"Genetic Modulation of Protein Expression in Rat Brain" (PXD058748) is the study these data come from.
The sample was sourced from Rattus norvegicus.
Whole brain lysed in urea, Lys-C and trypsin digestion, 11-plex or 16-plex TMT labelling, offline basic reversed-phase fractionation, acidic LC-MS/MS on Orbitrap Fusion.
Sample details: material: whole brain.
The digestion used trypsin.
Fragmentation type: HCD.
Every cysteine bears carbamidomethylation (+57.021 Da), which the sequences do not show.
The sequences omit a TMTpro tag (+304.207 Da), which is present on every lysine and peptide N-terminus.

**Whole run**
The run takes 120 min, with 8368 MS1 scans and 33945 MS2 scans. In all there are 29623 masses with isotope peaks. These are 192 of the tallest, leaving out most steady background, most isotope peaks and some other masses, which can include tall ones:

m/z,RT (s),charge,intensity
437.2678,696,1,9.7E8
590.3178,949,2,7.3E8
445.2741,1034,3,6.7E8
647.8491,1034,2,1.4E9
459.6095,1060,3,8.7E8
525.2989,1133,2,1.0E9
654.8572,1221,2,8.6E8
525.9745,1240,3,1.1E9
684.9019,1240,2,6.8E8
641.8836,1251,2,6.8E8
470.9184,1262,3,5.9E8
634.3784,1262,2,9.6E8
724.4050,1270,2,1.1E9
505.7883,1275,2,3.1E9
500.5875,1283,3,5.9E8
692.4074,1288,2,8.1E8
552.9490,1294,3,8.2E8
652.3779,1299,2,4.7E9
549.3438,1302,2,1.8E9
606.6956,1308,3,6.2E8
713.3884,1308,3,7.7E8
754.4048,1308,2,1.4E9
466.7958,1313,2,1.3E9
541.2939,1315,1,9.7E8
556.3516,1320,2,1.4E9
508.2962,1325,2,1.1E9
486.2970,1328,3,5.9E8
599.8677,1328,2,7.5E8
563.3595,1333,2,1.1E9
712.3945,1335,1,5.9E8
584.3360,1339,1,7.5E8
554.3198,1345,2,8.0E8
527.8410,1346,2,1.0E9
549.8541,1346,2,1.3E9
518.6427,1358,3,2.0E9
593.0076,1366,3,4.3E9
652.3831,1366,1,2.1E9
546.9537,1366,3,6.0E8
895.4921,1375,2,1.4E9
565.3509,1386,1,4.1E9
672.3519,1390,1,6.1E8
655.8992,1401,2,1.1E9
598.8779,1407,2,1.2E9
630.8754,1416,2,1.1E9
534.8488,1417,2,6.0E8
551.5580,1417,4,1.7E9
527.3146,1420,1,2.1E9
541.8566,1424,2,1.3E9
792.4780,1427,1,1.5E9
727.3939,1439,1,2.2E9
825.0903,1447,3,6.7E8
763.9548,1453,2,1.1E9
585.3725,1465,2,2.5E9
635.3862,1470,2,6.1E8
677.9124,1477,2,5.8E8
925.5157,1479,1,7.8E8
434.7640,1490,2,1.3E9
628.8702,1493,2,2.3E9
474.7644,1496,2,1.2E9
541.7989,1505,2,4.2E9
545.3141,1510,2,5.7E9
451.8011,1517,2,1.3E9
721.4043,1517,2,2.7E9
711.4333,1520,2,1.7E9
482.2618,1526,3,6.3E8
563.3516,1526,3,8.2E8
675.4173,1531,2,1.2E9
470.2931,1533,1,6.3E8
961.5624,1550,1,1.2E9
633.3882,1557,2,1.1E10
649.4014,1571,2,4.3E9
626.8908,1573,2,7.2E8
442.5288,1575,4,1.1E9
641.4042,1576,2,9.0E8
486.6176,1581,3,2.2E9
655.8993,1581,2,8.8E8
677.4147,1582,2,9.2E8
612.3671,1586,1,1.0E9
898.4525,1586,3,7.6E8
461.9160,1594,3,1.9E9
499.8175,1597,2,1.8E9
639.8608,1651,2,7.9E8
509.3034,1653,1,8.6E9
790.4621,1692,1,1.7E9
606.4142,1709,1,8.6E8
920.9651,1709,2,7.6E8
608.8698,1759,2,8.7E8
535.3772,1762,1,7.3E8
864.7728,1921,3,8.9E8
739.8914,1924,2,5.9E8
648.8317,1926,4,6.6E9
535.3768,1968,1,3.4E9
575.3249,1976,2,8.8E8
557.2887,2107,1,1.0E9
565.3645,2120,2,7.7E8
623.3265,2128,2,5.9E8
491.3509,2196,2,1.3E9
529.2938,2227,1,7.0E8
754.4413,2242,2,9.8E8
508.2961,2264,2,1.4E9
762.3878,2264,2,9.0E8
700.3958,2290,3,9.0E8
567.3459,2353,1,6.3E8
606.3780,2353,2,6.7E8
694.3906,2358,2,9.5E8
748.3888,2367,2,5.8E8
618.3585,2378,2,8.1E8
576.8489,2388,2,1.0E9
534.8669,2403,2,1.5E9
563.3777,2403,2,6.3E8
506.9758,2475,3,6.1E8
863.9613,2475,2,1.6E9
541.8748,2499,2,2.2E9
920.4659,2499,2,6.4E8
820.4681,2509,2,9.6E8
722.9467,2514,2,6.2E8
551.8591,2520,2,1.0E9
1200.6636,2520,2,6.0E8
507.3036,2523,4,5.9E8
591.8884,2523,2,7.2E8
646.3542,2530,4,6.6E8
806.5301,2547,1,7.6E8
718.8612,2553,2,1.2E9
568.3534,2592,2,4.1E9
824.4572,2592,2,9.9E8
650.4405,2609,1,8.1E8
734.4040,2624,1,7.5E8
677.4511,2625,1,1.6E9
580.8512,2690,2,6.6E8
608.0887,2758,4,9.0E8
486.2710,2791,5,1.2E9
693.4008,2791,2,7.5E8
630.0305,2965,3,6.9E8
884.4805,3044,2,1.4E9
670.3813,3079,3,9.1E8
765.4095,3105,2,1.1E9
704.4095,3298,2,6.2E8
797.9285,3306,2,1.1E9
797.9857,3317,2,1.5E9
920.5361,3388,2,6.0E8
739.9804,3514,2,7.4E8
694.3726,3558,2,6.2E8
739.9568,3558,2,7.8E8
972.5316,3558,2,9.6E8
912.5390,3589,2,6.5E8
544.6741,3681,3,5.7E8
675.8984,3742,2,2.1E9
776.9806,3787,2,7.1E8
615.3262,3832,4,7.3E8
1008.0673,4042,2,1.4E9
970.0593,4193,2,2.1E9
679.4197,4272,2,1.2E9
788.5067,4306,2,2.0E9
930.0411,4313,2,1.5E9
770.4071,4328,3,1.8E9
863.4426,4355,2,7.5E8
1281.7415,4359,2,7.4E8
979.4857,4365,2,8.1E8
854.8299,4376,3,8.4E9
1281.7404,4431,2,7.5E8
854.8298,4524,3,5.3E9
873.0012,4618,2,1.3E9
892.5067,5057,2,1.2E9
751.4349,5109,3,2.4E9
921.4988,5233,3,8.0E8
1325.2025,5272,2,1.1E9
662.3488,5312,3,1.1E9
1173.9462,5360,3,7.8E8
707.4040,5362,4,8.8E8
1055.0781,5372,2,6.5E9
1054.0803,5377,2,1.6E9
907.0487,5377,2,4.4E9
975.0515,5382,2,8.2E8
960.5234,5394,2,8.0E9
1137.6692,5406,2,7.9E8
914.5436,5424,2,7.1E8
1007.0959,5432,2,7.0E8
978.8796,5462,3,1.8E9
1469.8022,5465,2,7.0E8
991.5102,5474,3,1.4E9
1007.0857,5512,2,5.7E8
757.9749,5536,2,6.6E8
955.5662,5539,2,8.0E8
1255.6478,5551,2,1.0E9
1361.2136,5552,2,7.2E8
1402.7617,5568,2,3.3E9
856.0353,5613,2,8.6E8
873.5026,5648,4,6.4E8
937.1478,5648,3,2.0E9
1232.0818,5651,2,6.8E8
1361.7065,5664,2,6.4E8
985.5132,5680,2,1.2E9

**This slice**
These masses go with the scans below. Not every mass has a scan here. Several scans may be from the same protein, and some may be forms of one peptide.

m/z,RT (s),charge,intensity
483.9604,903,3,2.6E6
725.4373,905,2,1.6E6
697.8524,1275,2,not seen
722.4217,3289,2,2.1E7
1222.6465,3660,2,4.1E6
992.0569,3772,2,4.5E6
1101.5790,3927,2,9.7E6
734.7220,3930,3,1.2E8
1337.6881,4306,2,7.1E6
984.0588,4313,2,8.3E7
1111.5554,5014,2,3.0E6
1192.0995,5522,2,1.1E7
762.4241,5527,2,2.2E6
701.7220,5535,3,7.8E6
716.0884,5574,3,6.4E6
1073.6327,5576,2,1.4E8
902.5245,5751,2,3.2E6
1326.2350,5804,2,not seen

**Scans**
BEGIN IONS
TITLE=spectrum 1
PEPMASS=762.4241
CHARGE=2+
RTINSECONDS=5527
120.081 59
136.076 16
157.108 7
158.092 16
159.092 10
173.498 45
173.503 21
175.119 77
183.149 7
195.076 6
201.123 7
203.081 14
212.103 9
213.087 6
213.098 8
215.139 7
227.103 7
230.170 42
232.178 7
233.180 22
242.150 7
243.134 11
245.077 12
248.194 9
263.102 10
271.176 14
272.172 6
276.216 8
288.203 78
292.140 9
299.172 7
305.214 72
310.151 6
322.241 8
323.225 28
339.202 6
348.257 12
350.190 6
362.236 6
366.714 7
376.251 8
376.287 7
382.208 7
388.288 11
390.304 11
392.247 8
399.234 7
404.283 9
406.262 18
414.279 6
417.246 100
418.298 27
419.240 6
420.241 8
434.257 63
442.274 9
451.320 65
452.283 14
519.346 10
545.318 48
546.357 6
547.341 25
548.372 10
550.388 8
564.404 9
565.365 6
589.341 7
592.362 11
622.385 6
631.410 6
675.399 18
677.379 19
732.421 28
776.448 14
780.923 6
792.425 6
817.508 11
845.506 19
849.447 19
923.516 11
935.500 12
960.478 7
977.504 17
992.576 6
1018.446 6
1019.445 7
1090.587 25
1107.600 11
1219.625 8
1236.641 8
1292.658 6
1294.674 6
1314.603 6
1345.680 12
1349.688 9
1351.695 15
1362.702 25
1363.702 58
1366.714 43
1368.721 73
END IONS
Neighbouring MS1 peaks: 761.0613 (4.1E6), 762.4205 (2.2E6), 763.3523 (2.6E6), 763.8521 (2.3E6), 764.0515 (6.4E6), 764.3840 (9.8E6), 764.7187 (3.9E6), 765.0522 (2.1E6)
Fragment assignments:
| m/z | ion |
|---|---|
| 120.081 | immonium F |
| 157.108 | y1-H2O |
| 158.092 | y1-NH3 |
| 175.119 | y1 |
| 271.176 | y2-NH3 |
| 288.203 | y2 |
| 299.172 | internal IQG |
| 305.214 | tag ion |
| 399.234 | y3-H2O |
| 406.262 | a1 |
| 417.246 | y3 |
| 434.257 | b1 |
| 519.346 | a2 |
| 547.341 | b2 |
| 675.399 | b3 |
| 732.421 | b4 |
| 792.425 | y6 |
| 817.508 | a5 |
| 845.506 | b5 |
| 849.447 | y7 |
| 960.478 | y8-NH3 |
| 977.504 | y8 |
| 992.576 | b6 |
| 1090.587 | y9 |
| 1107.600 | b7 |
| 1219.625 | b8-NH3 |
| 1236.641 | b8 |
Ranking:
#1 EIQGLFDELR [99%]
Protein: Mitogen-activated protein kinase kinase kinase 11 (Map3k11, Q66HA1)

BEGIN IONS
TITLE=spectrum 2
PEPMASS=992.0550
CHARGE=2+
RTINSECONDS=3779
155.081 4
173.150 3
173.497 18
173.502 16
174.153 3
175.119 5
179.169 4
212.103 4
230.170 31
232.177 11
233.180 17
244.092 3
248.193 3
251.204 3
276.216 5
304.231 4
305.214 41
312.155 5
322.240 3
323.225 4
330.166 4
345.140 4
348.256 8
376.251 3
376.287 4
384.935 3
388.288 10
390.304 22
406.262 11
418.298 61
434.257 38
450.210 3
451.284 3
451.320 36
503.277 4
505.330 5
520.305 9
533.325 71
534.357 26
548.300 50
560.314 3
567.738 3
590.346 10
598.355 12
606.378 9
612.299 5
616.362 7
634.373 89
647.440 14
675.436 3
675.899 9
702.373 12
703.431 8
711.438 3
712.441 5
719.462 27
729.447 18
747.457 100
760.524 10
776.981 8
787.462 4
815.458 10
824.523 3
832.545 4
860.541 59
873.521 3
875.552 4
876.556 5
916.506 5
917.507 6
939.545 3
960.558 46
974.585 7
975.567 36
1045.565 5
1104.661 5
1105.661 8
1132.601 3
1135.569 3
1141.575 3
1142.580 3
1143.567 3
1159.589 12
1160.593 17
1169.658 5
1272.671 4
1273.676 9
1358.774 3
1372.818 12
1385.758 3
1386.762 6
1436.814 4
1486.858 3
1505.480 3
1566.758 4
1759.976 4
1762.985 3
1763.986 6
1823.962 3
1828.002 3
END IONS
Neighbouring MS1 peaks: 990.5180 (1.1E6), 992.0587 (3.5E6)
Fragment assignments:
| m/z | ion |
|---|---|
| 305.214 | tag ion |
| 406.262 | a1 |
| 434.257 | b1 |
| 451.320 | y1 |
| 520.305 | a2 |
| 534.357 | y2-CH4SO |
| 548.300 | b2 |
| 598.355 | y2 |
| 647.440 | y3-CH4SO |
| 702.373 | b4 |
| 711.438 | y3 |
| 760.524 | y4-CH4SO |
| 787.462 | a5 |
| 815.458 | b5 |
| 824.523 | y4 |
| 875.552 | y5-CH4SO |
| 916.506 | b6 |
| 939.545 | y5 |
| 1104.661 | y7-CH4SO |
| 1141.575 | b8-H2O |
| 1142.580 | b8-H2O iso1 |
| 1159.589 | b8 |
| 1272.671 | b9 |
| 1385.758 | b10 |
Ranking:
#1 ENPGLTQDIIM(+15.99)K [99%]
Protein: Programmed cell death protein 10 (Pdcd10, Q6NX65)

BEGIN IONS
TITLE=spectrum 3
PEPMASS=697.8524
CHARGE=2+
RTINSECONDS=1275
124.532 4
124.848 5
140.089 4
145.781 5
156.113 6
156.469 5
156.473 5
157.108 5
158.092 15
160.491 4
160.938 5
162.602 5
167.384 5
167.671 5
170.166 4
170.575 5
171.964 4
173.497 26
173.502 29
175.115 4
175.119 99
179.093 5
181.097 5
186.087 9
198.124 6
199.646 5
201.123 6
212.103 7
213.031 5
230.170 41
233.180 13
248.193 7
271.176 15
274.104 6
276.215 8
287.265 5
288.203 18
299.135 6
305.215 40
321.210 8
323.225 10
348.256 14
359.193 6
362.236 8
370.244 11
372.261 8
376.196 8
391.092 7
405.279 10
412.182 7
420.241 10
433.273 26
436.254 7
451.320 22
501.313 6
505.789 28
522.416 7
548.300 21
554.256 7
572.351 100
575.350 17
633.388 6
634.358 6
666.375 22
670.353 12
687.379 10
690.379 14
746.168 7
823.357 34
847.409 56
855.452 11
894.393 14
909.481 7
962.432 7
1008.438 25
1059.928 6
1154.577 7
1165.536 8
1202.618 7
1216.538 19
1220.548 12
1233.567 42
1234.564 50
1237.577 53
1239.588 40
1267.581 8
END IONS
Fragment assignments:
| m/z | ion |
|---|---|
| 157.108 | y1-H2O |
| 158.092 | y1-NH3 |
| 175.119 | y1 |
| 271.176 | y2-NH3 |
| 288.203 | y2 |
| 305.215 | tag ion |
| 370.244 | y3-NH3 |
| 391.092 | internal DCD |
| 405.279 | a1 |
| 433.273 | b1 |
| 501.313 | y4 |
| 548.300 | b2 |
| 572.351 | y5 |
| 670.353 | y6-NH3 |
| 687.379 | y6 |
| 823.357 | b4 |
| 847.409 | y7 |
| 894.393 | b5 |
| 962.432 | y8 |
| 1008.438 | b6 |
Ranking:
#1 QDCDANVLR [99%]
Protein: Nuclear protein MDM1 (Mdm1, Q5PQN4)

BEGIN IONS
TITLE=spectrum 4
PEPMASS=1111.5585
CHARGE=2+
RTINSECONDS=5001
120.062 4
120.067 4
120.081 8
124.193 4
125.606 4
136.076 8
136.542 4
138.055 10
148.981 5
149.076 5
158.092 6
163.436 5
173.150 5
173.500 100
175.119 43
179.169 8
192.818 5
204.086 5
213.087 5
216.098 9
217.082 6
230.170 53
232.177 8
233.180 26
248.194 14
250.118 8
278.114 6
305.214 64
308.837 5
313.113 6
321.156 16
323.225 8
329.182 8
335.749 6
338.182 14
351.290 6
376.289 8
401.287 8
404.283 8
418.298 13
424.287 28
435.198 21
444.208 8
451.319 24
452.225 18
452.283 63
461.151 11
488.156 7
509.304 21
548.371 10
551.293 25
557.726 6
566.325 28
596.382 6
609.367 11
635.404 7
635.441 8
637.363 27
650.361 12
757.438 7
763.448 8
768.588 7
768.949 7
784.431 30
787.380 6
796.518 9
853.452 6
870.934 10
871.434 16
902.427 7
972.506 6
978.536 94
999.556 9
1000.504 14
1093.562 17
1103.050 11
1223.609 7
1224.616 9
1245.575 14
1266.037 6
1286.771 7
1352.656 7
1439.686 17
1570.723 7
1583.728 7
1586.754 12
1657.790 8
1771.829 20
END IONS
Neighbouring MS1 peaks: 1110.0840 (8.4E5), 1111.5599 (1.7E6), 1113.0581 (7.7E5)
Fragment assignments:
| m/z | ion |
|---|---|
| 120.081 | immonium F |
| 136.076 | immonium Y |
| 158.092 | y1-NH3 |
| 175.119 | y1 |
| 216.098 | internal SQ |
| 217.082 | internal SE |
| 250.118 | internal NY-CO |
| 278.114 | internal NY |
| 305.214 | tag ion |
| 321.156 | y2-NH3 |
| 329.182 | internal SQL |
| 338.182 | y2 |
| 424.287 | a1 |
| 435.198 | y3-NH3 |
| 444.208 | internal DSQL |
| 452.225 | y3 |
| 452.283 | b1 |
| 461.151 | internal SEED |
| 509.304 | b2 |
| 551.293 | y4 |
| 566.325 | b3 |
| 609.367 | a4 |
| 637.363 | b4 |
| 650.361 | y5 |
| 763.448 | y6 |
| 784.431 | b5 |
| 853.452 | b6-H2O |
| 972.506 | a7 |
| 978.536 | y8 |
| 1000.504 | b7 |
| 1093.562 | y9 |
| 1103.050 | precursor-NH3++ |
Ranking:
#1 FGGAFSEEDSQLVVNYR [99%]
Protein: Tyrosine-protein kinase Mer (Mertk, P57097)

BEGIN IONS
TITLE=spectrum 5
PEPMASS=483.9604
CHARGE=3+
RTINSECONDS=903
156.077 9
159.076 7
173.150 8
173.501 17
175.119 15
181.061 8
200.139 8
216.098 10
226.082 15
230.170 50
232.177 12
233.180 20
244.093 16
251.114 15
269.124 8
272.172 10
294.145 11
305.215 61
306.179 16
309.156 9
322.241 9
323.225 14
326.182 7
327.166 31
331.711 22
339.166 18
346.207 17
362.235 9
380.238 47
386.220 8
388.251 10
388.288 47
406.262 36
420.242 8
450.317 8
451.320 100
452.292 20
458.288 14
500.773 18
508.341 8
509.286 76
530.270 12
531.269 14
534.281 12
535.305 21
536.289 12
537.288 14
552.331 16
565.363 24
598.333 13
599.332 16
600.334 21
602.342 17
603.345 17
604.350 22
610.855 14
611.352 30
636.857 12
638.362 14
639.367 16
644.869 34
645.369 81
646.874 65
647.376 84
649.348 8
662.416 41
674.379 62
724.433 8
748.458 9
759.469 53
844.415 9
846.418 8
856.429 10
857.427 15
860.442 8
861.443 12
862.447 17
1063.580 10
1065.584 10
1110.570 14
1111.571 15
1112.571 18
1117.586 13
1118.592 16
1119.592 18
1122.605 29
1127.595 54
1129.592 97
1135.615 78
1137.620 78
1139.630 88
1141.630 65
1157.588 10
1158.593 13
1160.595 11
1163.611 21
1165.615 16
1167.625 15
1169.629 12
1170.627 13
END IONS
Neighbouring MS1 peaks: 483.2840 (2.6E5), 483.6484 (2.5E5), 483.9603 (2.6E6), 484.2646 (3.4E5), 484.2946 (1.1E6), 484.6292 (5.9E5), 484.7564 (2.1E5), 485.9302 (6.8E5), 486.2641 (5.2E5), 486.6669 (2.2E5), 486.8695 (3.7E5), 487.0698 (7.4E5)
Fragment assignments:
| m/z | ion |
|---|---|
| 305.215 | tag ion |
| 331.711 | y3++ |
| 346.207 | b3++ |
| 380.238 | y4++ |
| 386.220 | b4-NH3++ |
| 406.262 | b1 |
| 451.320 | y1 |
| 458.288 | y5++ |
| 535.305 | b2 |
| 565.363 | y2 |
| 662.416 | y3 |
| 674.379 | b3-NH3 |
| 759.469 | y4 |
Ranking:
#1 TERPPNK [99%]
Protein: Tyrosine-protein kinase BAZ1B (Baz1b, A6J0E2)

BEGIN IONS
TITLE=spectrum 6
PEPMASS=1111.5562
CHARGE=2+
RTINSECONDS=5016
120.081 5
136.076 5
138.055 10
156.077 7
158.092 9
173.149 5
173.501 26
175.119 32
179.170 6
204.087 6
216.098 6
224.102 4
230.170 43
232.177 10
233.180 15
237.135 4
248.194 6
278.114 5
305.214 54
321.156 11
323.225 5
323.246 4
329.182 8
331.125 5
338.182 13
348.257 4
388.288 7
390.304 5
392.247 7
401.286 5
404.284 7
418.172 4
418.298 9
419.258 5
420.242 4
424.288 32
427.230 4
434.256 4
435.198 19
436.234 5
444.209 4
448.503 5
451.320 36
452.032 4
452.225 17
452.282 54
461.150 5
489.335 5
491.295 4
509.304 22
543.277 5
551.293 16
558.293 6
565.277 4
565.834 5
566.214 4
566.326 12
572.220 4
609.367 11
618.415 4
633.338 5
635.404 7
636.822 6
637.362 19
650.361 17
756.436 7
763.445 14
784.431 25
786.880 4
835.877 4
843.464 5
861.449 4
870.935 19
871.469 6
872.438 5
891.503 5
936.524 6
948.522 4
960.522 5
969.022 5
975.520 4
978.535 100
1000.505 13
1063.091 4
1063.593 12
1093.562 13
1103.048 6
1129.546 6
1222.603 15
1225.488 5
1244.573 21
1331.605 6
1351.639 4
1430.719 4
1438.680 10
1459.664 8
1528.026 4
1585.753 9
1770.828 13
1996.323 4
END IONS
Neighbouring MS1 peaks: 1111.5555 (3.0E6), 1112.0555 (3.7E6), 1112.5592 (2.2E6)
Same precursor as scan 4 and at about the same time. Shared peaks include that scan's y1, y2, y3, y4, y5, y6, y8 and y9.
Fragment assignments:
| m/z | ion |
|---|---|
| 120.081 | immonium F |
| 136.076 | immonium Y |
| 158.092 | y1-NH3 |
| 175.119 | y1 |
| 216.098 | internal SQ |
| 278.114 | internal NY |
| 305.214 | tag ion |
| 321.156 | y2-NH3 |
| 329.182 | internal SQL |
| 331.125 | internal DSQ |
| 338.182 | y2 |
| 424.288 | a1 |
| 435.198 | y3-NH3 |
| 444.209 | internal DSQL |
| 452.225 | y3 |
| 452.282 | b1 |
| 461.150 | internal SEED |
| 491.295 | b2-H2O |
| 509.304 | b2 |
| 551.293 | y4 |
| 566.326 | b3 |
| 609.367 | a4 |
| 633.338 | y5-NH3 |
| 637.362 | b4 |
| 650.361 | y5 |
| 756.436 | a5 |
| 763.445 | y6 |
| 784.431 | b5 |
| 843.464 | a6 |
| 871.469 | b6 |
| 891.503 | y7 |
| 960.522 | y8-H2O |
| 978.535 | y8 |
| 1000.505 | b7 |
| 1093.562 | y9 |
| 1103.048 | precursor-NH3++ |
| 1129.546 | b8 |
| 1222.603 | y10 |
| 1244.573 | b9 |
| 1331.605 | b10 |
| 1351.639 | y11 |
| 1438.680 | y12 |
| 1459.664 | b11 |
| 1585.753 | y13 |
| 1770.828 | y16 |
Ranking:
#1 FGGAFSEEDSQLVVNYR [99%]
Protein: Tyrosine-protein kinase Mer (Mertk, P57097)

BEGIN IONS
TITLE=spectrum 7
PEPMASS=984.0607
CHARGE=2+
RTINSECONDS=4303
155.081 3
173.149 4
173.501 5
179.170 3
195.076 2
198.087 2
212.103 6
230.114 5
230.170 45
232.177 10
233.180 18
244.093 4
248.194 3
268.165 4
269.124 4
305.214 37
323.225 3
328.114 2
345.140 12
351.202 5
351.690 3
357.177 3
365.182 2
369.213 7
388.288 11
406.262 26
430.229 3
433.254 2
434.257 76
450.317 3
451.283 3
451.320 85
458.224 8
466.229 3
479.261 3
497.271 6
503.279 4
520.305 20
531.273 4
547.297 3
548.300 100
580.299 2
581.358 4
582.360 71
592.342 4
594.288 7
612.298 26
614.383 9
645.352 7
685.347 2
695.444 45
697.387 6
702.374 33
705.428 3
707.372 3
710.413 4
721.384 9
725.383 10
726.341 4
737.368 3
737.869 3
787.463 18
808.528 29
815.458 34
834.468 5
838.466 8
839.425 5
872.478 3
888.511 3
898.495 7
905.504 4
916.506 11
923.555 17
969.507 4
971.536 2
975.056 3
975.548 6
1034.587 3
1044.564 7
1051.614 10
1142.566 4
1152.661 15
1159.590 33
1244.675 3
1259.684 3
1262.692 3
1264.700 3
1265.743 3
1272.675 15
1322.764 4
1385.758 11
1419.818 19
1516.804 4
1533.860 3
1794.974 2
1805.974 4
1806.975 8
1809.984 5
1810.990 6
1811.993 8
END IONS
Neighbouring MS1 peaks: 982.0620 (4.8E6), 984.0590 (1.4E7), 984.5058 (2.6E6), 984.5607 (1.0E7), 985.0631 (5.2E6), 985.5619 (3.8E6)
Against scan 2, the neutral mass is about 15.99 Da lighter. The peaks in common include scan 2's b2, b4, b5, b6, b8, b9, b10 and y1. Shifted by that mass: scan 2's y2 to 582.360, y3 to 695.444, y4 to 808.528, y5 to 923.555.
Fragment assignments:
| m/z | ion |
|---|---|
| 155.081 | internal PG |
| 212.103 | internal NP |
| 230.114 | internal TQ |
| 244.093 | internal QD |
| 268.165 | internal PGL |
| 269.124 | internal NPG |
| 305.214 | tag ion |
| 345.140 | internal TQD |
| 357.177 | internal QDI |
| 369.213 | internal PGLT |
| 406.262 | a1 |
| 434.257 | b1 |
| 451.320 | y1 |
| 458.224 | internal LTQD |
| 497.271 | internal PGLTQ |
| 520.305 | a2 |
| 531.273 | b2-NH3 |
| 548.300 | b2 |
| 582.360 | y2 |
| 612.298 | internal PGLTQD |
| 645.352 | b3 |
| 685.347 | b4-NH3 |
| 695.444 | y3 |
| 702.374 | b4 |
| 710.413 | y10++ |
| 787.463 | a5 |
| 808.528 | y4 |
| 815.458 | b5 |
| 888.511 | a6 |
| 898.495 | b6-H2O |
| 916.506 | b6 |
| 923.555 | y5 |
| 975.056 | precursor-H2O++ |
| 975.548 | precursor-NH3++ |
| 1034.587 | y6-NH3 |
| 1044.564 | b7 |
| 1051.614 | y6 |
| 1142.566 | b8-NH3 |
| 1152.661 | y7 |
| 1159.590 | b8 |
| 1244.675 | a9 |
| 1265.743 | y8 |
| 1272.675 | b9 |
| 1322.764 | y9 |
| 1385.758 | b10 |
| 1419.818 | y10 |
| 1516.804 | b11 |
| 1533.860 | y11 |
Ranking:
#1 ENPGLTQDIIMK [99%]
Protein: Programmed cell death protein 10 (Pdcd10, Q6NX65)

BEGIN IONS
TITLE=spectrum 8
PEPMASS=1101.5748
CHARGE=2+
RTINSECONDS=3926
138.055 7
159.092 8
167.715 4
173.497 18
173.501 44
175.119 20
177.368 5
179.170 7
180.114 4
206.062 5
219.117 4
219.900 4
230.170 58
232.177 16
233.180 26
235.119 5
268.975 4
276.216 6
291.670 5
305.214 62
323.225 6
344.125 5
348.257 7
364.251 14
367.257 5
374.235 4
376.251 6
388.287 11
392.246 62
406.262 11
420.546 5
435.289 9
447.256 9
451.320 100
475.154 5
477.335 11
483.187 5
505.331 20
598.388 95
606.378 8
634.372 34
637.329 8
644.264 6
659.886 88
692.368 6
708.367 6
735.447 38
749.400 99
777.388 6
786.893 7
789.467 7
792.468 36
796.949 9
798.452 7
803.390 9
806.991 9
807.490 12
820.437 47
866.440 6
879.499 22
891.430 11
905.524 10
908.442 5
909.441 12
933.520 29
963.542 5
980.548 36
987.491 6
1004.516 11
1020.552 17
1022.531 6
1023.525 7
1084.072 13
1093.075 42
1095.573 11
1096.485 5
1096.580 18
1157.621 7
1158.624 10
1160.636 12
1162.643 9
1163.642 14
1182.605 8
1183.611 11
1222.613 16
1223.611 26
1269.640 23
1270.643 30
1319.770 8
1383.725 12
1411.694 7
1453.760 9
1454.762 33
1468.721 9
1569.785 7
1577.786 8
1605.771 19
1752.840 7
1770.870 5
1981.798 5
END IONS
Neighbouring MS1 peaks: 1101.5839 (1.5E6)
Fragment assignments:
| m/z | ion |
|---|---|
| 305.214 | tag ion |
| 364.251 | a1 |
| 392.246 | b1 |
| 451.320 | y1 |
| 477.335 | a2 |
| 505.331 | b2 |
| 598.388 | y2 |
| 606.378 | a3 |
| 634.372 | b3 |
| 735.447 | y3 |
| 749.400 | b4 |
| 792.468 | y4 |
| 820.437 | b5 |
| 879.499 | y5 |
| 905.524 | a6 |
| 933.520 | b6 |
| 980.548 | y6 |
| 1020.552 | b7 |
| 1093.075 | precursor-NH3++ |
| 1095.573 | y7 |
| 1182.605 | y8 |
| 1183.611 | y8 iso1 |
| 1222.613 | b9 |
| 1269.640 | y9 |
| 1270.643 | y9 iso1 |
| 1453.760 | y11 |
Ranking:
#1 SLEDALSSDTSGHFK [99%]
Protein: Annexin A6 (Anxa6, P48037)

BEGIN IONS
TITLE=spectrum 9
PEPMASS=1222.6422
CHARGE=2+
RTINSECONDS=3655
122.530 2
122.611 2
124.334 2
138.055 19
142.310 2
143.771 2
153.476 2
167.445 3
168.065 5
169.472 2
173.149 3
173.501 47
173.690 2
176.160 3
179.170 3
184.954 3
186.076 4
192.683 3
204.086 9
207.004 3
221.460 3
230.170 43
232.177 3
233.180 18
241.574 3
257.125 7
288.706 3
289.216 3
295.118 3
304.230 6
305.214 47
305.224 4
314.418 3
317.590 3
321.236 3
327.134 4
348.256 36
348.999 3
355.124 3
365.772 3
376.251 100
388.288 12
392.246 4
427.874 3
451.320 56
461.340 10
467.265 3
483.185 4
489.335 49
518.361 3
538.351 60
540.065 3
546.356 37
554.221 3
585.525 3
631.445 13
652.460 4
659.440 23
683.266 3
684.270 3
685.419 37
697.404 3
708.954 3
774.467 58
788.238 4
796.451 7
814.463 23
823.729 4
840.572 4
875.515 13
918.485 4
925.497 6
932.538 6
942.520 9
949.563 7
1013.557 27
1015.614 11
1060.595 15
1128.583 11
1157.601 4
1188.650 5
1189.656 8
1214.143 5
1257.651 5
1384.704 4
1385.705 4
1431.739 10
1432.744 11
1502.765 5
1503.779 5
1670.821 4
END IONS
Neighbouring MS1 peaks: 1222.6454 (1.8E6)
Fragment assignments:
| m/z | ion |
|---|---|
| 257.125 | internal QQ |
| 305.214 | tag ion |
| 348.256 | a1 |
| 376.251 | b1 |
| 451.320 | y1 |
| 461.340 | a2 |
| 489.335 | b2 |
| 518.361 | a3 |
| 538.351 | y2 |
| 546.356 | b3 |
| 631.445 | a4 |
| 659.440 | b4 |
| 685.419 | y3 |
| 774.467 | b5 |
| 796.451 | y4-H2O |
| 814.463 | y4 |
| 875.515 | b6 |
| 925.497 | y5-NH3 |
| 932.538 | b7 |
| 942.520 | y5 |
| 1013.557 | y6 |
| 1060.595 | b8 |
| 1128.583 | y7 |
| 1188.650 | b9 |
| 1214.143 | precursor-NH3++ |
| 1384.704 | y9 |
| 1385.705 | y9 iso1 |
| 1431.739 | b11 |
| 1432.744 | b11 iso1 |
| 1502.765 | b12 |
| 1503.779 | b12 iso1 |
| 1670.821 | y12 |
Ranking:
#1 ALGLDTGQQQDAQEFSK [90%]
Protein: Ubiquitin carboxyl-terminal hydrolase 48 (Usp48, A0A0G2JUQ8)

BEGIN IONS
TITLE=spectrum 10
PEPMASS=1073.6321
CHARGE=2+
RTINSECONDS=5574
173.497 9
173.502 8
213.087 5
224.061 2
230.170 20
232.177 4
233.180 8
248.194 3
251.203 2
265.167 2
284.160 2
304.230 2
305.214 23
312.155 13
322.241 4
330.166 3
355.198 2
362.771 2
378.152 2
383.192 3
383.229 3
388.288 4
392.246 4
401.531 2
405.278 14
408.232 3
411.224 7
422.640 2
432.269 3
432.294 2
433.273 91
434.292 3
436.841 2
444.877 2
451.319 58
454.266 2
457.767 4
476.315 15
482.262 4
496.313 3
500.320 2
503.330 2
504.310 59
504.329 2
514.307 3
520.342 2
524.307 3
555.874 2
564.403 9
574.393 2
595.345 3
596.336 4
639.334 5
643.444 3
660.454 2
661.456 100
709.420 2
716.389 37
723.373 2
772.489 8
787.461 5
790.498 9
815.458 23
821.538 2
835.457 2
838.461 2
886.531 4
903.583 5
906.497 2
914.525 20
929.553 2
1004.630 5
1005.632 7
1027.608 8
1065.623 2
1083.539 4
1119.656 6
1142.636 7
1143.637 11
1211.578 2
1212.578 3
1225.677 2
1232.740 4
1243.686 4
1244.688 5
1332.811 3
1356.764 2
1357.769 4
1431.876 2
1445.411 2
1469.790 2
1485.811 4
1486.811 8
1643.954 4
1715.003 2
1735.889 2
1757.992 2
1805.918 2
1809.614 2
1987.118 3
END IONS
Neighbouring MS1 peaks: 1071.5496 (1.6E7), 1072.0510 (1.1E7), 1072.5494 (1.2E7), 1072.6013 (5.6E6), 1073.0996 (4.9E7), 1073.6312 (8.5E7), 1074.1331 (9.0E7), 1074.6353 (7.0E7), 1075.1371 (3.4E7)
Fragment assignments:
| m/z | ion |
|---|---|
| 213.087 | internal PD |
| 305.214 | tag ion |
| 312.155 | internal PDV |
| 330.166 | internal LDT |
| 383.192 | internal APDV |
| 405.278 | a1 |
| 411.224 | internal PDVV |
| 433.273 | b1 |
| 434.292 | y1-NH3 |
| 451.319 | y1 |
| 476.315 | a2 |
| 504.310 | b2 |
| 524.307 | internal PDVVL |
| 564.403 | y2 |
| 639.334 | internal PDVVLD |
| 643.444 | y3-H2O |
| 661.456 | y3 |
| 716.389 | b4 |
| 772.489 | y4-H2O |
| 787.461 | a5 |
| 790.498 | y4 |
| 815.458 | b5 |
| 886.531 | a6 |
| 903.583 | y5 |
| 914.525 | b6 |
| 1004.630 | y6 |
| 1027.608 | b7 |
| 1119.656 | y7 |
| 1142.636 | b8 |
| 1225.677 | b9-H2O |
| 1232.740 | y8 |
| 1243.686 | b9 |
| 1244.688 | b9 iso1 |
| 1356.764 | b10 |
| 1485.811 | b11 |
Ranking:
#1 QAPDVVLDTLEPLK [99%]
Protein: SLIT-ROBO Rho GTPase activating protein 3 (Srgap3, A0A8I6GHT9)
Likely co-fragmented peptide: SGFIEEDELGSILK (2+, m/z 1073.10): b3 596.336, b4 709.420, y5 821.538, b5 838.461, b8 1211.578

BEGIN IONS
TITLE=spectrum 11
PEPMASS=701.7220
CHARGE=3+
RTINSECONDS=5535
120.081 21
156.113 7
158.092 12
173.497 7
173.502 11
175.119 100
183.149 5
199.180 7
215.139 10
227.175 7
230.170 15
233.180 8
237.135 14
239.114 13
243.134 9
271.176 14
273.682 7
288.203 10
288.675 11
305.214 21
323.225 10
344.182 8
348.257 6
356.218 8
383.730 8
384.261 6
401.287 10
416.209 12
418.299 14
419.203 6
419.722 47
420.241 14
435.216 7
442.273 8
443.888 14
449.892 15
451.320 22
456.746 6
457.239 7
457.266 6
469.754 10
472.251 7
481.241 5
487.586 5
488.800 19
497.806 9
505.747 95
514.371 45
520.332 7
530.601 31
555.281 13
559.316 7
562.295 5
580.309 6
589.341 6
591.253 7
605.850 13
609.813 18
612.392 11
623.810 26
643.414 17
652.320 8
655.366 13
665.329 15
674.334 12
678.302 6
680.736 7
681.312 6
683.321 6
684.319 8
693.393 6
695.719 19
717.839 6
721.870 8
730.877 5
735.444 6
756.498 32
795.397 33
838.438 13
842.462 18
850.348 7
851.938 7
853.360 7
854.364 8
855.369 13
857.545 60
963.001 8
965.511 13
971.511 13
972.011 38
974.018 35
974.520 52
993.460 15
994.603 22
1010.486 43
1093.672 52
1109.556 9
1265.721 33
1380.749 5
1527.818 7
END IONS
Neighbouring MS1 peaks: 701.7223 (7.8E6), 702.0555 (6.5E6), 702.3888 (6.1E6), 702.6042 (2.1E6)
Fragment assignments:
| m/z | ion |
|---|---|
| 120.081 | immonium F |
| 158.092 | y1-NH3 |
| 175.119 | y1 |
| 199.180 | internal LL-CO |
| 215.139 | internal TL |
| 227.175 | internal LL |
| 237.135 | internal VH |
| 239.114 | internal HT |
| 243.134 | internal LE |
| 271.176 | y2-NH3 |
| 288.203 | y2 |
| 288.675 | b2++ |
| 305.214 | tag ion |
| 344.182 | internal TLE |
| 356.218 | internal LEL |
| 384.261 | y3-NH3 |
| 401.287 | y3 |
| 419.203 | internal RFD |
| 419.722 | b4++ |
| 420.241 | b1 |
| 457.266 | internal TLEL |
| 481.241 | internal HTLE |
| 488.800 | y8-H2O++ |
| 497.806 | y8++ |
| 505.747 | b6++ |
| 514.371 | y4 |
| 555.281 | b7++ |
| 559.316 | b2-NH3 |
| 623.810 | b8++ |
| 643.414 | y5 |
| 665.329 | b9-H2O++ |
| 674.334 | b9++ |
| 695.719 | precursor-H2O+++ |
| 721.870 | b10-H2O++ |
| 730.877 | b10++ |
| 756.498 | y6 |
| 795.397 | b11++ |
| 838.438 | b4 |
| 842.462 | y14++ |
| 851.938 | b12++ |
| 857.545 | y7 |
| 993.460 | b6-NH3 |
| 994.603 | y8 |
| 1010.486 | b6 |
| 1093.672 | y9 |
| 1109.556 | b7 |
| 1265.721 | y11 |
| 1380.749 | y12 |
| 1527.818 | y13 |
Ranking:
#1 DRFDGDVHTLELLLR [99%]
Protein: AarF domain containing kinase 5 (Adck5, G3V9I7)

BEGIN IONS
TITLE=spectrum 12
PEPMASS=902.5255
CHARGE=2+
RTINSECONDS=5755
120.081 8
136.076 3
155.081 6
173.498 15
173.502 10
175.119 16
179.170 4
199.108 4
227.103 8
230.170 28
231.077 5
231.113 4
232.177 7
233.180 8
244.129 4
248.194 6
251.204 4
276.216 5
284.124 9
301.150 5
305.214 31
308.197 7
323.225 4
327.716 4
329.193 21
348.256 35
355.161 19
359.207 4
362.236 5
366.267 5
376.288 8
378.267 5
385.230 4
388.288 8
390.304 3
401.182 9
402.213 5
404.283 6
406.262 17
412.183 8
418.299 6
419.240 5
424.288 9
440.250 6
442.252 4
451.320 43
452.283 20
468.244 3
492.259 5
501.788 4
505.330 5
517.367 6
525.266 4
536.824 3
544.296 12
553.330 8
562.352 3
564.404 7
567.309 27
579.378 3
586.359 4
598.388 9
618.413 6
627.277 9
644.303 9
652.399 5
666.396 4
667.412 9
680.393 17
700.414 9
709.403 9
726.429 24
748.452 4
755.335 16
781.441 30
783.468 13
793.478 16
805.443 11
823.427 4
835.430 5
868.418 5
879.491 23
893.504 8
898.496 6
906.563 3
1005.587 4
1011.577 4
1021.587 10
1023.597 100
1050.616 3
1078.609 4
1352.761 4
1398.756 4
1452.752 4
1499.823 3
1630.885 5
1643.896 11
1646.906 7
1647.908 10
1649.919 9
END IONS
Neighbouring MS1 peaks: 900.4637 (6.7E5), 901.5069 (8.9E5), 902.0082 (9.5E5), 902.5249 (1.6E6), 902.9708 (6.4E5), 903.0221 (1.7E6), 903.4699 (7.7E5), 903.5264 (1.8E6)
Fragment assignments:
| m/z | ion |
|---|---|
| 120.081 | immonium F |
| 305.214 | tag ion |
| 424.288 | a1 |
| 451.320 | y1 |
| 452.283 | b1 |
| 567.309 | b2 |
| 598.388 | y2 |
| 652.399 | a3 |
| 680.393 | b3 |
| 783.468 | y4 |
| 793.478 | b4 |
| 898.496 | y5 |
| 906.563 | b5 |
| 1011.577 | y6 |
| 1021.587 | b6 |
| 1050.616 | a7 |
| 1078.609 | b7 |
Ranking:
#1 FDLLLDGQFK [99%]
Protein: Lipoyl amidotransferase LIPT1, mitochondrial (Lipt1, A0A8I5ZRJ8)

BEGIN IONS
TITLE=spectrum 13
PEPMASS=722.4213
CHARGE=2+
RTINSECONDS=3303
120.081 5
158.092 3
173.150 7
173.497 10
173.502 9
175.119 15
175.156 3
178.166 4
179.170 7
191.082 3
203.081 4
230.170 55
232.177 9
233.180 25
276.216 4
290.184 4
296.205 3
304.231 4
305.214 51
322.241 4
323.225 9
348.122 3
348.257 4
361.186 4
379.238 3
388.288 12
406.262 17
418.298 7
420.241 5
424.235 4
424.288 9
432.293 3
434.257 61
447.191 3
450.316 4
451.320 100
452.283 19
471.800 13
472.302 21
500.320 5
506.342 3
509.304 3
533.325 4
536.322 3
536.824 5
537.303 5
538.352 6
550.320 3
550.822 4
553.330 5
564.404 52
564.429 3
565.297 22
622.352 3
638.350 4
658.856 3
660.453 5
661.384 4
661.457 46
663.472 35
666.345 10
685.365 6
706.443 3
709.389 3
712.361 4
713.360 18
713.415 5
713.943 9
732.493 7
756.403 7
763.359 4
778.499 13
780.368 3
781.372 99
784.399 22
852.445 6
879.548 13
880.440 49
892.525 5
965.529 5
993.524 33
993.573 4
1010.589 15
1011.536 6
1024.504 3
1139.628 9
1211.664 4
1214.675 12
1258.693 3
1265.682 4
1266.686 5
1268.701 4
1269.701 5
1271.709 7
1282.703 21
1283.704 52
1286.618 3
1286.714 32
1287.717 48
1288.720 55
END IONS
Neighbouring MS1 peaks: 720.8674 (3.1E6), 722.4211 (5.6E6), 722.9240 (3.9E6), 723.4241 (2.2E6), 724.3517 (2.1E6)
Fragment assignments:
| m/z | ion |
|---|---|
| 305.214 | tag ion |
| 348.122 | internal MTD |
| 406.262 | a1 |
| 434.257 | b1 |
| 447.191 | internal MTDV |
| 451.320 | y1 |
| 537.303 | a2 |
| 564.404 | y2 |
| 565.297 | b2 |
| 638.350 | a3 |
| 663.472 | y3 |
| 666.345 | b3 |
| 713.415 | precursor-H2O++ |
| 763.359 | b4-H2O |
| 778.499 | y4 |
| 781.372 | b4 |
| 852.445 | a5 |
| 879.548 | y5 |
| 880.440 | b5 |
| 965.529 | a6 |
| 993.524 | b6 |
| 1010.589 | y6 |
Ranking:
#1 EMTDVLK [85%]
Protein: Transcription elongation factor SPT5 (Supt5h, A0A8I5ZR84)
Likely co-fragmented peptide: FTCAPLK (2+, m/z 722.93): b2 553.330, y3 661.457, b3 713.360, y4 732.493, b4 784.399, y5 892.525, y6 993.573

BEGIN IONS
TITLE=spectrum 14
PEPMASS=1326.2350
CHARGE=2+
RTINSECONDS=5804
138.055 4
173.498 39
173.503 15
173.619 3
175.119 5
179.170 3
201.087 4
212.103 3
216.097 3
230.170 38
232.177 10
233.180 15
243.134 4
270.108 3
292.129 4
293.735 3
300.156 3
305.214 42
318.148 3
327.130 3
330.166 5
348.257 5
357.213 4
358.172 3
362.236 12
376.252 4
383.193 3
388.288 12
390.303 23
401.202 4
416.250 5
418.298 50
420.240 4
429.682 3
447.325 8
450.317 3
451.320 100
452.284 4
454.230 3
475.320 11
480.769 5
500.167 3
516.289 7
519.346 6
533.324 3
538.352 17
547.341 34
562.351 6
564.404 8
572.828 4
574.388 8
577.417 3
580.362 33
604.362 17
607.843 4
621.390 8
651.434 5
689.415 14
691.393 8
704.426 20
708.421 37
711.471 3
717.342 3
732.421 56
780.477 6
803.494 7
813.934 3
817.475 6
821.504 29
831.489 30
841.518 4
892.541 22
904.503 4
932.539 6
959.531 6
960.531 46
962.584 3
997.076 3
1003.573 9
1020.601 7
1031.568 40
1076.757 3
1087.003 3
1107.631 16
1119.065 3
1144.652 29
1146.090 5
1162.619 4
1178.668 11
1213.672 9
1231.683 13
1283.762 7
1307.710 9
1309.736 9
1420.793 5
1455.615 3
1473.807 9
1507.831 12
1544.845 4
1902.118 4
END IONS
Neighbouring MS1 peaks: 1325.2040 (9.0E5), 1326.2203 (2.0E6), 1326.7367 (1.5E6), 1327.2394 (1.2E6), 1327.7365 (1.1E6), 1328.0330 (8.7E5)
Fragment assignments:
| m/z | ion |
|---|---|
| 201.087 | internal EA |
| 216.097 | internal SQ |
| 243.134 | internal LE |
| 300.156 | internal VEA |
| 305.214 | tag ion |
| 330.166 | internal SLE |
| 358.172 | internal ASQA |
| 390.303 | a1 |
| 401.202 | internal EALS |
| 418.298 | b1 |
| 451.320 | y1 |
| 519.346 | a2 |
| 547.341 | b2 |
| 562.351 | y2-H2O |
| 580.362 | y2 |
| 604.362 | b3 |
| 691.393 | y3-NH3 |
| 704.426 | a4 |
| 708.421 | y3 |
| 732.421 | b4 |
| 803.494 | y4-H2O |
| 821.504 | y4 |
| 831.489 | b5 |
| 892.541 | y5 |
| 932.539 | a6 |
| 960.531 | b6 |
| 1003.573 | y6-NH3 |
| 1020.601 | y6 |
| 1031.568 | b7 |
| 1107.631 | y7 |
| 1144.652 | b8 |
| 1178.668 | y8 |
| 1213.672 | b9-H2O |
| 1231.683 | b9 |
| 1307.710 | y9 |
| 1420.793 | y10 |
| 1473.807 | b11 |
| 1507.831 | y11 |
| 1544.845 | b12 |
Ranking:
#1 LEGQVEALSLEASQALQEK [99%]
Protein: Golgin A3 (Golga3, D3ZLD5)
Likely co-fragmented peptide: GIVDQSQQAYQEAFEISK (2+, m/z 1325.20): b2 475.320, y2 538.352, b3 574.388, y3 651.434, b4 689.415, y4 780.477, b5 817.475, b6 904.503

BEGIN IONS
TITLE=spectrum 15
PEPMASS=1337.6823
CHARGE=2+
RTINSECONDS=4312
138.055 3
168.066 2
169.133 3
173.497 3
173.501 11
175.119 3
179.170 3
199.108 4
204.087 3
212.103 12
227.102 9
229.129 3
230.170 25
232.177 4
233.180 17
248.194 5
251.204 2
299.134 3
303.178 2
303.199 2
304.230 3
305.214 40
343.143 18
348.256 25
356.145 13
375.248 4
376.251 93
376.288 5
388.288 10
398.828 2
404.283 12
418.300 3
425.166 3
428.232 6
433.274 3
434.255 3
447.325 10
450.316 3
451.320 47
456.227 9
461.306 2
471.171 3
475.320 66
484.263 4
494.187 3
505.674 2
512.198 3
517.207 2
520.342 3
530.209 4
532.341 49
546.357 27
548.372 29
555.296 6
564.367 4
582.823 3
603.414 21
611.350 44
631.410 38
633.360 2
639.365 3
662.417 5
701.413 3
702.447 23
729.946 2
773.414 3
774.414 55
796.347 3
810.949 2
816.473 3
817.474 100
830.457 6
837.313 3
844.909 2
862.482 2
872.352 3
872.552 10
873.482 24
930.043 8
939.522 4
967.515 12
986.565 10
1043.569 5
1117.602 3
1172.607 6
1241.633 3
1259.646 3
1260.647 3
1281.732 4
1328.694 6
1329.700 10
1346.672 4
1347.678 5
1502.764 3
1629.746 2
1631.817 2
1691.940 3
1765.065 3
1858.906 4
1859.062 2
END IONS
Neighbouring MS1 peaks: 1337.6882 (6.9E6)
Fragment assignments:
| m/z | ion |
|---|---|
| 199.108 | internal PE-CO |
| 212.103 | internal PN |
| 227.102 | internal PE |
| 299.134 | internal SPN |
| 305.214 | tag ion |
| 343.143 | internal PNM |
| 348.256 | a1 |
| 356.145 | internal PEE |
| 376.251 | b1 |
| 447.325 | a2 |
| 451.320 | y1 |
| 456.227 | internal PNMI |
| 471.171 | internal DPEE |
| 475.320 | b2 |
| 530.209 | internal PEESS |
| 532.341 | b3 |
| 555.296 | internal PNMIV |
| 603.414 | a4 |
| 611.350 | y2 |
| 631.410 | b4 |
| 702.447 | b5 |
| 774.414 | y3 |
| 817.474 | b6 |
| 873.482 | y4 |
| 986.565 | y5 |
| 1043.569 | b8 |
| 1117.602 | y6 |
| 1172.607 | b9 |
| 1241.633 | b10-H2O |
| 1259.646 | b10 |
| 1260.647 | b10 iso1 |
| 1328.694 | y8 |
| 1346.672 | b11 |
| 1347.678 | b11 iso1 |
| 1502.764 | y10 |
| 1631.817 | y11 |
Ranking:
#1 AVGVADPEESSPNMIVYCK [99%]
Protein: Regulator of G-protein signaling 6 (Rgs6, A0A8I6G3X7)

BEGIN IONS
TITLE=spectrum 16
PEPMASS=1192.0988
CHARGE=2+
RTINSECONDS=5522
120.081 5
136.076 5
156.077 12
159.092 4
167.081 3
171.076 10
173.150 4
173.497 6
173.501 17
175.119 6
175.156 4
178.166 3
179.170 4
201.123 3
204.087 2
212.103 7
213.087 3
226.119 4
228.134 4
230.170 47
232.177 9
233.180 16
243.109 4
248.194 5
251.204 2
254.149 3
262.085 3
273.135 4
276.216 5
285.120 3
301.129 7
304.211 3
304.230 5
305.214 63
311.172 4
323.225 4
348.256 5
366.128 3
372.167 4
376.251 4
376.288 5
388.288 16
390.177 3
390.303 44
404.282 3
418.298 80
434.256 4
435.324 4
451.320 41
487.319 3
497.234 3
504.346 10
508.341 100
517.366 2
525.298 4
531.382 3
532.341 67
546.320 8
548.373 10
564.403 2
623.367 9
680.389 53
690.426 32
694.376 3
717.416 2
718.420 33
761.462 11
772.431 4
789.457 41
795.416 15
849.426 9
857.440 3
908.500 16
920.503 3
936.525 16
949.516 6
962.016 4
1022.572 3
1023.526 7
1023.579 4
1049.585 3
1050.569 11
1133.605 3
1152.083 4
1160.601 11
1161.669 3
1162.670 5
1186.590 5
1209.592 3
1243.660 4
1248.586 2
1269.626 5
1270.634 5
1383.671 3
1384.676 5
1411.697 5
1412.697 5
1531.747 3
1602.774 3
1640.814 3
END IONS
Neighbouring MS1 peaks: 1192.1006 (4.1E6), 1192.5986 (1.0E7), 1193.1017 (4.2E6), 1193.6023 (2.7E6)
Fragment assignments:
| m/z | ion |
|---|---|
| 120.081 | immonium F |
| 136.076 | immonium Y |
| 159.092 | immonium W |
| 262.085 | internal NM(+15.99) |
| 273.135 | internal NW-CO |
| 301.129 | internal NW |
| 305.214 | tag ion |
| 372.167 | internal NWA |
| 390.303 | a1 |
| 418.298 | b1 |
| 451.320 | y1 |
| 504.346 | a2 |
| 508.341 | y2 |
| 532.341 | b2 |
| 623.367 | y3 |
| 680.389 | y4 |
| 690.426 | a3 |
| 718.420 | b3 |
| 761.462 | a4 |
| 772.431 | b4-NH3 |
| 789.457 | b4 |
| 795.416 | y5 |
| 908.500 | y6 |
| 936.525 | b5 |
| 1022.572 | a6 |
| 1023.526 | y7 |
| 1050.569 | b6 |
| 1133.605 | b7-CH4SO |
| 1186.590 | y8 |
| 1269.626 | y9-CH4SO |
| 1270.634 | y9-CH4SO iso1 |
| 1383.671 | y10-CH4SO |
| 1384.676 | y10-CH4SO iso1 |
| 1411.697 | b9-CH4SO |
| 1412.697 | b9-CH4SO iso1 |
Ranking:
#1 LNWAFNM(+15.99)YDLDGDGK [99%]
Protein: Visinin-like protein 1 (Vsnl1, P62762)

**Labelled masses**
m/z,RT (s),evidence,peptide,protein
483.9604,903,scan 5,TERPPNK,Baz1b
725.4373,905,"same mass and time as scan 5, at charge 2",TERPPNK,Baz1b
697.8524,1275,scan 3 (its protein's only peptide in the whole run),QDCDANVLR,Mdm1 (rests on one peptide)
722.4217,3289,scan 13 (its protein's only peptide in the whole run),EMTDVLK,Supt5h (rests on one peptide)
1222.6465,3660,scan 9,ALGLDTGQQQDAQEFSK,Usp48
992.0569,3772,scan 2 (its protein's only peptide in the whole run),ENPGLTQDIIM(+15.99)K,Pdcd10 (rests on one peptide)
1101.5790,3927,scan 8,SLEDALSSDTSGHFK,Anxa6
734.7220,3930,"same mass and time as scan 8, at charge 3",SLEDALSSDTSGHFK,Anxa6
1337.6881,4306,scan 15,AVGVADPEESSPNMIVYCK,Rgs6
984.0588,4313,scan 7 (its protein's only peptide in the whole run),ENPGLTQDIIMK,Pdcd10 (rests on one peptide)
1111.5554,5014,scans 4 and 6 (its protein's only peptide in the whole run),FGGAFSEEDSQLVVNYR,Mertk (rests on one peptide)
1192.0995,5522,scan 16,LNWAFNM(+15.99)YDLDGDGK,Vsnl1
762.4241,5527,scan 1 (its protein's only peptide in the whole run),EIQGLFDELR,Map3k11 (rests on one peptide)
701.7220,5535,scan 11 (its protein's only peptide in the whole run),DRFDGDVHTLELLLR,Adck5 (rests on one peptide)
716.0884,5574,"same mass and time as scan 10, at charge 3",QAPDVVLDTLEPLK,Srgap3
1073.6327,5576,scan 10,QAPDVVLDTLEPLK,Srgap3
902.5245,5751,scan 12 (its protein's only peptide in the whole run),FDLLLDGQFK,Lipt1 (rests on one peptide)
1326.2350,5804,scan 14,LEGQVEALSLEASQALQEK,Golga3